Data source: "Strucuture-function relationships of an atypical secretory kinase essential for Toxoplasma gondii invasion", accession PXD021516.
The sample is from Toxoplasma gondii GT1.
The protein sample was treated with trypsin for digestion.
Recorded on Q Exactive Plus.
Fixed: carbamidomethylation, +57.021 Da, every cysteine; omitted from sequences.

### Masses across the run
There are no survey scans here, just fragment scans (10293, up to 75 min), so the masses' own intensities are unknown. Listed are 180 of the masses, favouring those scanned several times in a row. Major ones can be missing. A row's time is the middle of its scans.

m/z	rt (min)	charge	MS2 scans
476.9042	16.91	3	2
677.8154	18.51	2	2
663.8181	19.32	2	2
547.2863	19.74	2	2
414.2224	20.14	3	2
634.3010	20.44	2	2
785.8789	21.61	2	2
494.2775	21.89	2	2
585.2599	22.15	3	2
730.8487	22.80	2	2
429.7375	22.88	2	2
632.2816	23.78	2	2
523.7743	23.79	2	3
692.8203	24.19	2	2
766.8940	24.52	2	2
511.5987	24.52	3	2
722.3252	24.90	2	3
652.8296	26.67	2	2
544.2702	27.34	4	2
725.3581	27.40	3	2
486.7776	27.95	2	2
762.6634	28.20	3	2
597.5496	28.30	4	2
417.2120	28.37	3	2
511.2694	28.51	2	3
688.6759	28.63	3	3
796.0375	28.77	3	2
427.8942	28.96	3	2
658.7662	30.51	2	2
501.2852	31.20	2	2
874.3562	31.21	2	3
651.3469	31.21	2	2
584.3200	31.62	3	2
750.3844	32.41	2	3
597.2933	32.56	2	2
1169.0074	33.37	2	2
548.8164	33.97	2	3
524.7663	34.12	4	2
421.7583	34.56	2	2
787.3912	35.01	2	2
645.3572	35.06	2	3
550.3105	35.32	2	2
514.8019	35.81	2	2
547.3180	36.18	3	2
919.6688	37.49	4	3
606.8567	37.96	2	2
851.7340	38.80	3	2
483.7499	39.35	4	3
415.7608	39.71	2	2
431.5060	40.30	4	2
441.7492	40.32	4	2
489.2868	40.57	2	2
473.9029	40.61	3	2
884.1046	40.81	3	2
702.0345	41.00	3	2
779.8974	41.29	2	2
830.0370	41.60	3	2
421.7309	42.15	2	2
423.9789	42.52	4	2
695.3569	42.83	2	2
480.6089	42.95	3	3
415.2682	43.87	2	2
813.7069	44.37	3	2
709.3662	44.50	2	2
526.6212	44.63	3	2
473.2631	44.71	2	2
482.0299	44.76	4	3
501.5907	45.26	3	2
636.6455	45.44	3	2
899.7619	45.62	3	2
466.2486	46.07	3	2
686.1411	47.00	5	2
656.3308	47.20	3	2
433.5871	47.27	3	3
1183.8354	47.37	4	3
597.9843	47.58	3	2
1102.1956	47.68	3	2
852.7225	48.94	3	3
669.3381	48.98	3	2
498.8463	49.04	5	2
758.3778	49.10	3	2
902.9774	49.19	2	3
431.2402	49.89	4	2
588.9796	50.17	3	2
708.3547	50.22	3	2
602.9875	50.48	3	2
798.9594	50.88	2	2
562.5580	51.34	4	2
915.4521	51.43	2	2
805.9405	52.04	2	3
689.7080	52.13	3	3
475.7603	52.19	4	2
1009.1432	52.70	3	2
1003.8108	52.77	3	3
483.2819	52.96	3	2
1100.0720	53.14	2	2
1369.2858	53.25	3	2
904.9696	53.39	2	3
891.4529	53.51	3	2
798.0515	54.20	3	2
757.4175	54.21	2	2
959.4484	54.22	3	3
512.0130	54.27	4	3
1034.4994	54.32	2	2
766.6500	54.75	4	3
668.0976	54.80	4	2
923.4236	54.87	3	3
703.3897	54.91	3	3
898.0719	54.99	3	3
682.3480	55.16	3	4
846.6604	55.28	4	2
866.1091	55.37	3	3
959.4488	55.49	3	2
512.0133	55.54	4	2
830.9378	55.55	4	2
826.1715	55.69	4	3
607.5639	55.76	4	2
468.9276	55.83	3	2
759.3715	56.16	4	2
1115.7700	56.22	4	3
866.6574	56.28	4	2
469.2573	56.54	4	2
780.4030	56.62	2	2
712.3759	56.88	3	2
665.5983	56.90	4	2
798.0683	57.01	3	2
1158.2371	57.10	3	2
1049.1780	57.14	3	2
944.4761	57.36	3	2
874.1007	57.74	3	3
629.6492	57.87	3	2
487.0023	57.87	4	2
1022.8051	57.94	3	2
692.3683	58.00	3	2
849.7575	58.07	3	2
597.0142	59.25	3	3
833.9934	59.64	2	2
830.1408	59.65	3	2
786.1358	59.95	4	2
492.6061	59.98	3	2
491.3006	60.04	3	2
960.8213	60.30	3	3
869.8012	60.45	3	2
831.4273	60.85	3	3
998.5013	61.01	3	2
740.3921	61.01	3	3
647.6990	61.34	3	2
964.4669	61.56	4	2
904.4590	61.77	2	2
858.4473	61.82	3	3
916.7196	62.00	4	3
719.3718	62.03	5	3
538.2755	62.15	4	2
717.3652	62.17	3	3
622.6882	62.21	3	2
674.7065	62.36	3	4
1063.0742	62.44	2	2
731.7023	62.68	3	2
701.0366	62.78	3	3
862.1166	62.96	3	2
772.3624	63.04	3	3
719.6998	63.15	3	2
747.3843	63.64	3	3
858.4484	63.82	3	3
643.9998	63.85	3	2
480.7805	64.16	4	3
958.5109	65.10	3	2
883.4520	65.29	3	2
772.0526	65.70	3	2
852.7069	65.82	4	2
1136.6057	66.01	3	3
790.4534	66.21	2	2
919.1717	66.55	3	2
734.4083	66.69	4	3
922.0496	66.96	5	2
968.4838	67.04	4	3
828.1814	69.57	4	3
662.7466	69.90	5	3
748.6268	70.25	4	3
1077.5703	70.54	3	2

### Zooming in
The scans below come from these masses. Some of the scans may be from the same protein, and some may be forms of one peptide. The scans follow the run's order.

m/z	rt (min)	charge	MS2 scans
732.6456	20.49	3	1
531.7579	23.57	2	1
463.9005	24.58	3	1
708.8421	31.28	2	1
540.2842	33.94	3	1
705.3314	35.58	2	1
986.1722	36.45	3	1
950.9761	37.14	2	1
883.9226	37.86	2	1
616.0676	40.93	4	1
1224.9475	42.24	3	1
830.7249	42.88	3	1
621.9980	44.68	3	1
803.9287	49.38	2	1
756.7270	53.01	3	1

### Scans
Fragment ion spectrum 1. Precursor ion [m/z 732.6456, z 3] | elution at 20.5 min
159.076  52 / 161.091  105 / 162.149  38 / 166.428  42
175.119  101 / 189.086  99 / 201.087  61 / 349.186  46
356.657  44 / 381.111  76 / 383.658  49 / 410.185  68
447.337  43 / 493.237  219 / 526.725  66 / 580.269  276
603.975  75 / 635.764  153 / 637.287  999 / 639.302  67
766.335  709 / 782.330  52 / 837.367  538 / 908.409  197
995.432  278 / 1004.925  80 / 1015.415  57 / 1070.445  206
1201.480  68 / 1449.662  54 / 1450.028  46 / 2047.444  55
Candidates: {"TSGSSGDHVGGAGMSAAEGSGSSSR": "90%"}
From: MSP (Major sperm protein) domain-containing protein (TGGT1_318160, S7UKE9)
What each peak is: {"y1": 175.119, "y3": 349.186, "y5": 493.237, "y6": 580.269, "y7": 637.287, "y8": 766.335, "y9": 837.367, "y10": 908.409, "y11": 995.432, "b2": 189.086, "b13": 1070.445, "b14": 1201.480, "y9-H2O++": 410.185, "y17-H2O": 1449.662, "b13-H2O++": 526.725, "b15-H2O++": 635.764, "a2": 161.091, "internal-SA": 159.076, "internal-AE": 201.087}

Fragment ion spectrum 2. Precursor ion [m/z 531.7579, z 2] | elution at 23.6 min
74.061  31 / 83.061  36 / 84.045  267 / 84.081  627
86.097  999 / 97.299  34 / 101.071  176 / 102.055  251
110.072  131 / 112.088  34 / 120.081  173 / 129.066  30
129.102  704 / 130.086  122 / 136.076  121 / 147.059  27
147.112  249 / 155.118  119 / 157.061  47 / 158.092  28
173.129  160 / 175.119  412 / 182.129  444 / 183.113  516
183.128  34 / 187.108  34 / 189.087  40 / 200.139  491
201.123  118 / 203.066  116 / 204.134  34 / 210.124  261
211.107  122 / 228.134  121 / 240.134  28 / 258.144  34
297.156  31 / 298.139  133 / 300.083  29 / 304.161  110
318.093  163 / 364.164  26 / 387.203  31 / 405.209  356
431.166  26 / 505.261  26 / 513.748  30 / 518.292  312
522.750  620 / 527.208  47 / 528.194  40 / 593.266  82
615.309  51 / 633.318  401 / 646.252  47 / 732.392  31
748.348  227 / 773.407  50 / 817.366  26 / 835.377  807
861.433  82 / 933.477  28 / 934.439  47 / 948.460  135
Candidates: {"NIDVTDTER": "95%"}
From: Transmembrane protein (TGGT1_226580, A0A125YY97)
What each peak is: {"y1": 175.119, "y2": 304.161, "y3": 405.209, "y7": 835.377, "y8": 948.460, "b2": 228.134, "y1-NH3": 158.092, "y3-H2O": 387.203, "y7-H2O": 817.366, "b2-H2O": 210.124, "b2-NH3": 211.107, "a2": 200.139, "precursor-H2O++": 522.750, "internal-VT-CO": 173.129, "internal-VT-H2O": 183.113, "internal-VT": 201.123, "T immonium": 74.061, "E-H2O immonium": 84.045, "L/I immonium": 86.097, "E immonium": 102.055, "R-NH3 immonium": 112.088}

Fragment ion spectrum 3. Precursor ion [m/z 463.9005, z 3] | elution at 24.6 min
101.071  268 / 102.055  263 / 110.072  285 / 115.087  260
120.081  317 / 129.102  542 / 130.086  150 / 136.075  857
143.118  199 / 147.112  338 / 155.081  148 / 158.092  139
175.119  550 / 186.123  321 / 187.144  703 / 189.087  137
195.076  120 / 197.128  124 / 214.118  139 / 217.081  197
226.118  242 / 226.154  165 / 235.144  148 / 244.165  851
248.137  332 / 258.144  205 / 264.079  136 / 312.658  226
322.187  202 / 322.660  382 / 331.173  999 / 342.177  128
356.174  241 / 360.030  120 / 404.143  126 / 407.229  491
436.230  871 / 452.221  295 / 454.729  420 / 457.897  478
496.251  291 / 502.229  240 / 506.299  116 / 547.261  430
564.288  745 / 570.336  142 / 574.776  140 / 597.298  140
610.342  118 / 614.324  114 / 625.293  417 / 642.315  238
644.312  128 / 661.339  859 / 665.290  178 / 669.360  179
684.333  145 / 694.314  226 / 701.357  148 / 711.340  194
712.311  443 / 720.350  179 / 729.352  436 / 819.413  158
Candidates: {"QLRDESPQNFR": "99%"}
From: Putative ARF1-directed GTPase-activating protein (TGGT1_225310, A0A125YW26)
What each peak is: {"y1": 175.119, "y2": 322.187, "y3": 436.230, "y4": 564.288, "y5": 661.339, "y5++": 331.173, "y9++": 574.776, "b5": 642.315, "b6": 729.352, "y1-NH3": 158.092, "y4-NH3": 547.261, "y5-NH3": 644.312, "y5-NH3++": 322.660, "b4-NH3": 496.251, "b4-H2O++": 248.137, "b5-NH3": 625.293, "b5-H2O++": 312.658, "b6-H2O": 711.340, "b6-H2O++": 356.174, "a1": 101.071, "a5": 614.324, "a6": 701.357, "precursor-H2O+++": 457.897, "internal-ES-CO": 189.087, "internal-ES": 217.081, "internal-PQ": 226.118, "E immonium": 102.055, "F immonium": 120.081}

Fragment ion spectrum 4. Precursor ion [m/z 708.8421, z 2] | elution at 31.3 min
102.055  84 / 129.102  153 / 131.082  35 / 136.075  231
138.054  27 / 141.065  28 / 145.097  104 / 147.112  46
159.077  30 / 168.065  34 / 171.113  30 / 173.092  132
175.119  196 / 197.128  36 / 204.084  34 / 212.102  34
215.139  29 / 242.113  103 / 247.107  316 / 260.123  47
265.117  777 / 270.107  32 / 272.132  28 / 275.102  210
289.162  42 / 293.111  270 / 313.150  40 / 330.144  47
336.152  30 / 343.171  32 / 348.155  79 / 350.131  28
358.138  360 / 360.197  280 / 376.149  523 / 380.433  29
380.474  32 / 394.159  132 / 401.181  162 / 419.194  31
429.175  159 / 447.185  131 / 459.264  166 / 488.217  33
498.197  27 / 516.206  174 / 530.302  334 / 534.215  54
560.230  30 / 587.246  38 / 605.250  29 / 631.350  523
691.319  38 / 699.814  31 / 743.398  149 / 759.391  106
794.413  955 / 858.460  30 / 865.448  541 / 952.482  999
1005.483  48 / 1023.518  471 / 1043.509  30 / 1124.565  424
Candidates: {"EYTASAYTAVANR": "99%"}
From: Putative ARF1-directed GTPase-activating protein (TGGT1_225310, A0A125YW26)
What each peak is: {"y1": 175.119, "y2": 289.162, "y3": 360.197, "y4": 459.264, "y5": 530.302, "y6": 631.350, "y7": 794.413, "y8": 865.448, "y9": 952.482, "y10": 1023.518, "y11": 1124.565, "b2": 293.111, "b3": 394.159, "y2-NH3": 272.132, "y3-NH3": 343.171, "b2-H2O": 275.102, "b3-H2O": 376.149, "b4-H2O": 447.185, "b5-H2O": 534.215, "b6-H2O": 605.250, "a1": 102.055, "a2": 265.117, "internal-AS-CO": 131.082, "internal-AS-H2O": 141.065, "internal-TA-CO": 145.097, "internal-AS": 159.077, "internal-AV": 171.113, "internal-TA": 173.092, "internal-TAS-H2O": 242.113, "internal-TAS": 260.123, "internal-YTA": 336.152, "Y immonium": 136.075}

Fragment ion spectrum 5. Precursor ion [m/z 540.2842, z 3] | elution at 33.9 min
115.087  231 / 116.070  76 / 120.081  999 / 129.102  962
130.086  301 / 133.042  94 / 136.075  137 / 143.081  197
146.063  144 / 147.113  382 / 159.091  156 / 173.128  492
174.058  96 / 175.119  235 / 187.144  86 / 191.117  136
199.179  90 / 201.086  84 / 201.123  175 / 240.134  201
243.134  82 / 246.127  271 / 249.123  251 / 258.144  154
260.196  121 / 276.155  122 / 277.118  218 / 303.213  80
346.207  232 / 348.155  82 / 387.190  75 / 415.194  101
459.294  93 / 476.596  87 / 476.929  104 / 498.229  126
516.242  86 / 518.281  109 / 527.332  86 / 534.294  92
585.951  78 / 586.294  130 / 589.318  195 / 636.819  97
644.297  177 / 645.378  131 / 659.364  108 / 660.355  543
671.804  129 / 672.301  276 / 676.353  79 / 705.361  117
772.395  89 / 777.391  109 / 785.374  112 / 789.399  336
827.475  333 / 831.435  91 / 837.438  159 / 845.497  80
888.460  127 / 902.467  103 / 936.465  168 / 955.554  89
Candidates: {"AKDTLTTGGEWIAQK": "90%"}
From: Putative ARF1-directed GTPase-activating protein (TGGT1_225310, A0A125YW26)
What each peak is: {"y1": 147.113, "y3": 346.207, "y4": 459.294, "y5": 645.378, "y7": 831.435, "y8": 888.460, "y1-H2O": 129.102, "y1-NH3": 130.086, "y2-NH3": 258.144, "W immonium": 159.091}

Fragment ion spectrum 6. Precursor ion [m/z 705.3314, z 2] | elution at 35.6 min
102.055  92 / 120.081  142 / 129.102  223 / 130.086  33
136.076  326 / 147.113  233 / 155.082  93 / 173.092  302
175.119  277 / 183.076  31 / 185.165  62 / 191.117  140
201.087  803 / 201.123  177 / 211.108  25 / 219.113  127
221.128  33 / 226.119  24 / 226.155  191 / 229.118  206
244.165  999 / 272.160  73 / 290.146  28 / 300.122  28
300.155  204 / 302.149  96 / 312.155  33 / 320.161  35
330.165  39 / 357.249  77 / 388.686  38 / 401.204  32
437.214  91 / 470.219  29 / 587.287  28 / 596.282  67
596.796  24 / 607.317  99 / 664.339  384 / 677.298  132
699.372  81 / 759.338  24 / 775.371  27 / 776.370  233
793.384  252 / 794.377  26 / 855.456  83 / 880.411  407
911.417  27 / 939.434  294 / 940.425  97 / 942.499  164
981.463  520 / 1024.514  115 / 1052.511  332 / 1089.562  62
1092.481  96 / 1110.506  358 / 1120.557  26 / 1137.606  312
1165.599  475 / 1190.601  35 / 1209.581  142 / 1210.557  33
Candidates: {"AEVETSEGGLFDR": "99%"}
From: Putative ARF1-directed GTPase-activating protein (TGGT1_225310, A0A125YW26)
What each peak is: {"y1": 175.119, "y2": 290.146, "y3": 437.214, "y5": 607.317, "y6": 664.339, "y7": 793.384, "y8": 880.411, "y9": 981.463, "y10": 1110.506, "y11": 1209.581, "b2": 201.087, "b3": 300.155, "y7-H2O": 775.371, "y7-NH3++": 388.686, "y11-H2O++": 596.282, "b2-H2O": 183.076, "a2": 173.092, "a3": 272.160, "internal-EV-CO": 201.123, "internal-EV-H2O": 211.108, "internal-EV": 229.118, "internal-VET-H2O": 312.155, "internal-VET": 330.165, "E immonium": 102.055, "F immonium": 120.081}
Probably mixed in: RYQNDVYLLPK/2 at m/z 704.88, with y1 147.113, y2 244.165, y3 357.249, b5 677.298, b6 776.370, b7 939.434, b8 1052.511, b9 1165.599

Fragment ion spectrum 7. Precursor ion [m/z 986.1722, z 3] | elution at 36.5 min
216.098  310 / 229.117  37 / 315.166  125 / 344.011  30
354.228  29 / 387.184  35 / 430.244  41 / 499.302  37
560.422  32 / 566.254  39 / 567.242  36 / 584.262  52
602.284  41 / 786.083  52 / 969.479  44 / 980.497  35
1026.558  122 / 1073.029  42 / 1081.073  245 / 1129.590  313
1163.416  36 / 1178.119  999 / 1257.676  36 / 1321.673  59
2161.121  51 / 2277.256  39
Candidates: {"SQVEGTPPPPALQEGEGKQPEASLVGPTR": "90%"}
From: Putative ARF1-directed GTPase-activating protein (TGGT1_225310, A0A125YW26)
What each peak is: {"y4": 430.244, "y10": 1026.558, "y21": 2161.121, "y21++": 1081.073, "y22++": 1129.590, "y23++": 1178.119, "y26++": 1321.673, "b2": 216.098, "b3": 315.166, "b6": 602.284, "b6-H2O": 584.262, "precursor-NH3+++": 980.497, "internal-VE": 229.117}

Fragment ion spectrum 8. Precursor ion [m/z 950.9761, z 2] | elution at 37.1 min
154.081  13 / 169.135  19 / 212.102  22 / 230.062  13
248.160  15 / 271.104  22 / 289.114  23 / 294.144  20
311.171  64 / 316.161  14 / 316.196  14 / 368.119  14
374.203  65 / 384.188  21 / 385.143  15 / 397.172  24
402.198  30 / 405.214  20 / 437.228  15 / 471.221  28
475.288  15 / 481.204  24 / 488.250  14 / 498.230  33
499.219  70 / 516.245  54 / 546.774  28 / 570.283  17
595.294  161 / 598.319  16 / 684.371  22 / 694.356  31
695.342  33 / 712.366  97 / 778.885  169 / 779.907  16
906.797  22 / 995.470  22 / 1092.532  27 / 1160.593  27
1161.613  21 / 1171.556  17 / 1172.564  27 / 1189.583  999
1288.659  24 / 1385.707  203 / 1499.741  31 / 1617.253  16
Candidates: {"SGSGINPVPPPTSASFTER": "90%"}
From: Putative ARF1-directed GTPase-activating protein (TGGT1_225310, A0A125YW26)
What each peak is: {"y3": 405.214, "y9": 995.470, "y10": 1092.532, "y10++": 546.774, "y11": 1189.583, "y11++": 595.294, "y12": 1288.659, "y13": 1385.707, "y14": 1499.741, "b4": 289.114, "b5": 402.198, "b6": 516.245, "b8": 712.366, "y11-H2O": 1171.556, "y11-NH3": 1172.564, "b4-H2O": 271.104, "b5-H2O": 384.188, "b6-H2O": 498.230, "b6-NH3": 499.219, "b8-H2O": 694.356, "b8-NH3": 695.342, "a5": 374.203, "a6": 488.250, "a8": 684.371, "internal-NP": 212.102, "internal-NPV": 311.171}

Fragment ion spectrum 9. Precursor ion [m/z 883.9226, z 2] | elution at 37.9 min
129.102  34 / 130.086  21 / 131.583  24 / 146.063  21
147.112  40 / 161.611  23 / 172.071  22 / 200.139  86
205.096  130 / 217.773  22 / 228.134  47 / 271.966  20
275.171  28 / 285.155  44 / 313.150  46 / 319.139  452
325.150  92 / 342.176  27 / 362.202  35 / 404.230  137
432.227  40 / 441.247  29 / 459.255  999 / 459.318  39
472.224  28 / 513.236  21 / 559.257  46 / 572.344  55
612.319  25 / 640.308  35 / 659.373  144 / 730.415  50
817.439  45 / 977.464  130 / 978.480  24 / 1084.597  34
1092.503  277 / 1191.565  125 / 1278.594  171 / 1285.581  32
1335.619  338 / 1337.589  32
Candidates: {"FGNLGSVDCSASLPSGAK": "99%"}
From: Transmembrane protein (TGGT1_226580, A0A125YY97)
What each peak is: {"y1": 147.112, "y3": 275.171, "y4": 362.202, "y5": 459.255, "y6": 572.344, "y7": 659.373, "y8": 730.415, "y9": 817.439, "y10": 977.464, "y11": 1092.503, "y12": 1191.565, "y13": 1278.594, "y14": 1335.619, "b2": 205.096, "b3": 319.139, "b4": 432.227, "y1-H2O": 129.102, "y1-NH3": 130.086, "y2-H2O": 200.139, "y5-H2O": 441.247, "b5-NH3": 472.224, "b6-NH3": 559.257, "a4": 404.230, "internal-GN": 172.071, "internal-NL": 228.134, "internal-GNL": 285.155, "internal-PSGA": 313.150, "internal-GNLG": 342.176}

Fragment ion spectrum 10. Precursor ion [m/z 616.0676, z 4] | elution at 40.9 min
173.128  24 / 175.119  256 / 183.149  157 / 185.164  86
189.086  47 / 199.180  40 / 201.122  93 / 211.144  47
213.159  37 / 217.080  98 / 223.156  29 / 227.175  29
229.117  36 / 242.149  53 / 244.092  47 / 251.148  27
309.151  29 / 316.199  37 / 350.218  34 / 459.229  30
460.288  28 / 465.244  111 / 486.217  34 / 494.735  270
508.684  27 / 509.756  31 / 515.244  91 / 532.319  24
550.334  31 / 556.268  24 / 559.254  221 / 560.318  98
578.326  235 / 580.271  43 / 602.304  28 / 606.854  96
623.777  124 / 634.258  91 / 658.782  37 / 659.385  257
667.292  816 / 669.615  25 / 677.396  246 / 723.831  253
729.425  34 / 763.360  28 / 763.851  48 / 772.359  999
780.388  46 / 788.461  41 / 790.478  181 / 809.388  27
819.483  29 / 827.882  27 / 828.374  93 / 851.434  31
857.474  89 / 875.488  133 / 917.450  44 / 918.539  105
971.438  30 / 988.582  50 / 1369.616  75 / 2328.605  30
Candidates: {"EVVHIVLQPLSEEPTRPCSDR": "99%"}
From: MSP (Major sperm protein) domain-containing protein (TGGT1_318160, S7UKE9)
What each peak is: {"y1": 175.119, "y5": 634.258, "y8++": 494.735, "y9++": 559.254, "y10++": 623.777, "y11++": 667.292, "y12++": 723.831, "y13++": 772.359, "y13+++": 515.244, "b2": 229.117, "b4": 465.244, "b5": 578.326, "b6": 677.396, "b7": 790.478, "b8": 918.539, "y8-NH3": 971.438, "y8-NH3++": 486.217, "y11-NH3++": 658.782, "y13-H2O++": 763.360, "y13-NH3++": 763.851, "y14-NH3++": 827.882, "b5-H2O": 560.318, "b6-H2O": 659.385, "a2": 201.122, "a5": 550.334, "internal-PL-CO": 183.149, "internal-IV-CO": 185.164, "internal-SE-CO": 189.086, "internal-PL": 211.144, "internal-IV": 213.159, "internal-SE": 217.080, "internal-HI-CO": 223.156, "internal-LQ": 242.149, "internal-HI": 251.148, "internal-VHI": 350.218}

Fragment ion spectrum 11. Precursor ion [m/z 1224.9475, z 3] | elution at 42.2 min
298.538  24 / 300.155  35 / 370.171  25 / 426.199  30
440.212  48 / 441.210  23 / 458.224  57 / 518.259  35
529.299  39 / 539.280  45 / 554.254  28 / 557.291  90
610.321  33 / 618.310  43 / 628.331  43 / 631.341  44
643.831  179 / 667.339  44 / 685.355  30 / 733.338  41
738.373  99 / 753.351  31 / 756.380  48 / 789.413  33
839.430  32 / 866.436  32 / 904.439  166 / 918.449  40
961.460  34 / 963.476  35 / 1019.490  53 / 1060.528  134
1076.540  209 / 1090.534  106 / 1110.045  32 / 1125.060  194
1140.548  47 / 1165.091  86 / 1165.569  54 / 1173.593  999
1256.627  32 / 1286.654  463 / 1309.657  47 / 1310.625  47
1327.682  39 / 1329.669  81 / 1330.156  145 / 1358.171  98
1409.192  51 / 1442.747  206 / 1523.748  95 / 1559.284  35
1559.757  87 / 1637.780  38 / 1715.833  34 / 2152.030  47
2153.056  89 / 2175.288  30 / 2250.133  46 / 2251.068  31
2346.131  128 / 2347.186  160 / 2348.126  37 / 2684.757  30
Candidates: {"DLATGVAGATTGPSGAPPPPELSADGVPVATGKDENEVK": "99%"}
From: Putative ARF1-directed GTPase-activating protein (TGGT1_225310, A0A125YW26)
What each peak is: {"y5": 618.310, "y6": 733.338, "y8": 918.449, "y9": 1019.490, "y10": 1090.534, "y12": 1286.654, "y12++": 643.831, "y14": 1442.747, "y21++": 1076.540, "y22++": 1125.060, "y23++": 1173.593, "y27++": 1329.669, "y28++": 1358.171, "b3": 300.155, "b5": 458.224, "b6": 557.291, "b7": 628.331, "b8": 685.355, "b9": 756.380, "b15": 1256.627, "b20": 1715.833, "y23-NH3++": 1165.091, "b5-H2O": 440.212, "b6-H2O": 539.280, "b7-H2O": 610.321, "b8-H2O": 667.339, "b9-H2O": 738.373, "b10-H2O": 839.430, "a6": 529.299, "internal-PPPPE": 518.259, "internal-PPPPEL": 631.341}

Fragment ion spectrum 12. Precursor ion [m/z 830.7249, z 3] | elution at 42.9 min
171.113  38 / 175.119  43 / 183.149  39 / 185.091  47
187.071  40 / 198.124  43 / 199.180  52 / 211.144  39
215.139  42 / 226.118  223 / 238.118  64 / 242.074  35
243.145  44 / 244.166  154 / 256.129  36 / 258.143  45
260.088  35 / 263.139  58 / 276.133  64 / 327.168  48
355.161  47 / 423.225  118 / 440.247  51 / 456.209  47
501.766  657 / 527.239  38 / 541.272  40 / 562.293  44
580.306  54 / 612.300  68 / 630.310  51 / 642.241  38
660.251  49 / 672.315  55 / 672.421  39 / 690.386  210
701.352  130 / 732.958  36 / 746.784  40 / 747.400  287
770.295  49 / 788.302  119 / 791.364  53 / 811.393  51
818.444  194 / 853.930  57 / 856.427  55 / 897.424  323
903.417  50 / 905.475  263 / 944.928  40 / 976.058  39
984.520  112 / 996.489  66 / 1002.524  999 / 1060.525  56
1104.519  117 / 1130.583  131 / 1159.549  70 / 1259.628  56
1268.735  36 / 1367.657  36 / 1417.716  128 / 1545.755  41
Candidates: {"GDSLTGVAGASGEEEGAPSAGPGLFEK": "90%"}
From: Putative ARF1-directed GTPase-activating protein (TGGT1_225310, A0A125YW26)
What each peak is: {"y3": 423.225, "y6": 690.386, "y7": 747.400, "y8": 818.444, "y9": 905.475, "y10": 1002.524, "y10++": 501.766, "y12": 1130.583, "y13": 1259.628, "y25++": 1159.549, "b3": 260.088, "b7": 630.310, "b8": 701.352, "y2-H2O": 258.143, "y10-H2O": 984.520, "b3-H2O": 242.074, "b4-H2O": 355.161, "b5-H2O": 456.209, "b7-H2O": 612.300, "b10-H2O": 811.393, "internal-VA": 171.113, "internal-PS": 185.091, "internal-GE": 187.071, "internal-LT": 215.139, "internal-GAP": 226.118, "internal-APS-H2O": 238.118, "internal-APS": 256.129, "internal-APSA": 327.168}

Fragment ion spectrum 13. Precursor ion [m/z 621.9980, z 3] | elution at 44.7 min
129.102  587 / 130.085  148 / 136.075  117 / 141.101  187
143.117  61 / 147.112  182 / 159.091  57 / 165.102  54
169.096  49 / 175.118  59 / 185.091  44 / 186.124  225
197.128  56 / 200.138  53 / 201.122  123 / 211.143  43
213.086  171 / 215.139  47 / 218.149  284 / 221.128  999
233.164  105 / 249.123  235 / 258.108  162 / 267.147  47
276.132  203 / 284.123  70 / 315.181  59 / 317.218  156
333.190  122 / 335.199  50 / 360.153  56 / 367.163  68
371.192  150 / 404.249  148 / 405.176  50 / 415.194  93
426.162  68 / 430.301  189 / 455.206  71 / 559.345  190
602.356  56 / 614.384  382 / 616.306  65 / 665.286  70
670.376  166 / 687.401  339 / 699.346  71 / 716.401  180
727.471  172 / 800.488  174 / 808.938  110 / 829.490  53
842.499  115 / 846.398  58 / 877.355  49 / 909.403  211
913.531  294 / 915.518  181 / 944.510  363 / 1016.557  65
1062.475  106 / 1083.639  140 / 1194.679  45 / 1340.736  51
Candidates: {"TFFQEQGIADLPIKEK": "99%"}
From: Putative ARF1-directed GTPase-activating protein (TGGT1_225310, A0A125YW26)
What each peak is: {"y1": 147.112, "y3": 404.249, "y5": 614.384, "y6": 727.471, "y7": 842.499, "y8": 913.531, "y10": 1083.639, "y12": 1340.736, "b2": 249.123, "y1-H2O": 129.102, "y1-NH3": 130.085, "y11-NH3": 1194.679, "a2": 221.128, "internal-FQE": 405.176}

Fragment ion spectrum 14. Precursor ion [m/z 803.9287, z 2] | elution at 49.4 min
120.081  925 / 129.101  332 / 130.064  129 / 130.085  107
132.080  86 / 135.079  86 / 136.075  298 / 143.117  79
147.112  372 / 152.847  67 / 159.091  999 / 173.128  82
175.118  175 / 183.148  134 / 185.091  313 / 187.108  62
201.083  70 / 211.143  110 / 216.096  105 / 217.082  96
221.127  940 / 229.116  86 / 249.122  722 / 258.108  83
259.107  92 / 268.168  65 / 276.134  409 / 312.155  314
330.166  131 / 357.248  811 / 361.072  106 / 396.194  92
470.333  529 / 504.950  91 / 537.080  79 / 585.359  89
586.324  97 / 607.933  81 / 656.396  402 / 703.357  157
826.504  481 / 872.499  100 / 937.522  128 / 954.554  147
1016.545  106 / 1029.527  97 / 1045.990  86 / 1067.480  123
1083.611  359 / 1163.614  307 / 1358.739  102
Relative to scan 13, this peptide measures about 257.13 Da lighter. The peaks in common include that scan's b2 and y1. Moved by the same mass: that scan's y5 to 357.248 (y3 here), y6 to 470.333 (y4 here), y7 to 585.359 (y5 here), y8 to 656.396 (y6 here), y10 to 826.504 (y8 here).
Candidates: {"TFFQEQGIADLPIK": "99%"}
From: Putative ARF1-directed GTPase-activating protein (TGGT1_225310, A0A125YW26)
What each peak is: {"y1": 147.112, "y3": 357.248, "y4": 470.333, "y5": 585.359, "y6": 656.396, "y8": 826.504, "y9": 954.554, "y10": 1083.611, "y12": 1358.739, "b2": 249.122, "b3": 396.194, "y1-H2O": 129.101, "y1-NH3": 130.085, "y9-NH3": 937.522, "a2": 221.127, "internal-LP-CO": 183.148, "internal-LP": 211.143, "internal-DL": 229.116, "internal-QE": 258.108, "internal-FQ": 276.134, "F immonium": 120.081}

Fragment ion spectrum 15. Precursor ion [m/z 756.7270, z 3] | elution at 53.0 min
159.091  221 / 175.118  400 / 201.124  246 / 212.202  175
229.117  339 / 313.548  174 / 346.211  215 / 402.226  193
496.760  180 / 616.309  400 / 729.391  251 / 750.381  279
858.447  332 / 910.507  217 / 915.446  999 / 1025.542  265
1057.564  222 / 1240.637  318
Candidates: {"SRESGVLEGINTGFQTFVAGAK": "90%"}
From: Putative ARF1-directed GTPase-activating protein (TGGT1_225310, A0A125YW26)
What each peak is: {"y4": 346.211, "y10": 1025.542, "y12": 1240.637, "b6": 616.309, "b7": 729.391, "b8": 858.447, "b9": 915.446, "y2-NH3": 201.124, "y8-H2O++": 402.226}

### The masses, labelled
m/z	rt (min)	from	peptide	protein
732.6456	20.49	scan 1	TSGSSGDHVGGAGMSAAEGSGSSSR	MSP (Major sperm protein) domain-containing protein (S7UKE9)
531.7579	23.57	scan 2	NIDVTDTER	Transmembrane protein (A0A125YY97)
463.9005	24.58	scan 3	QLRDESPQNFR	Putative ARF1-directed GTPase-activating protein (A0A125YW26)
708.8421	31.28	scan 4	EYTASAYTAVANR	Putative ARF1-directed GTPase-activating protein (A0A125YW26)
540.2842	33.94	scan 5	AKDTLTTGGEWIAQK	Putative ARF1-directed GTPase-activating protein (A0A125YW26)
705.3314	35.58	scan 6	AEVETSEGGLFDR	Putative ARF1-directed GTPase-activating protein (A0A125YW26)
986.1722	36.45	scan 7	SQVEGTPPPPALQEGEGKQPEASLVGPTR	Putative ARF1-directed GTPase-activating protein (A0A125YW26)
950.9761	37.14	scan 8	SGSGINPVPPPTSASFTER	Putative ARF1-directed GTPase-activating protein (A0A125YW26)
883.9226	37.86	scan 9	FGNLGSVDCSASLPSGAK	Transmembrane protein (A0A125YY97)
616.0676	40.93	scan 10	EVVHIVLQPLSEEPTRPCSDR	MSP (Major sperm protein) domain-containing protein (S7UKE9)
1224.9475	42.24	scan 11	DLATGVAGATTGPSGAPPPPELSADGVPVATGKDENEVK	Putative ARF1-directed GTPase-activating protein (A0A125YW26)
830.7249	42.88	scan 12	GDSLTGVAGASGEEEGAPSAGPGLFEK	Putative ARF1-directed GTPase-activating protein (A0A125YW26)
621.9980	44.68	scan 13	TFFQEQGIADLPIKEK	Putative ARF1-directed GTPase-activating protein (A0A125YW26)
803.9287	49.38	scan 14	TFFQEQGIADLPIK	Putative ARF1-directed GTPase-activating protein (A0A125YW26)
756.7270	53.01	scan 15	SRESGVLEGINTGFQTFVAGAK	Putative ARF1-directed GTPase-activating protein (A0A125YW26)

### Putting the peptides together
- Scans 1 and 10: 2 peptides of MSP (Major sperm protein) domain-containing protein (TGGT1_318160, S7UKE9). These scans cover residues 65-85 and 123-147 of its 239 residues.
- Scans 2 and 9: 2 peptides of Transmembrane protein (TGGT1_226580, A0A125YY97). These scans cover residues 103-111 and 150-167 of its 380 residues.
- Scans 3, 4, 5, 6, 7, 8, 11, 12, 13, 14 and 15: 11 peptides of Putative ARF1-directed GTPase-activating protein (TGGT1_225310, A0A125YW26). These scans cover residues 24-34, 98-113, 128-156, 164-182, 265-306, 309-347 and 351-398 of its 502 residues.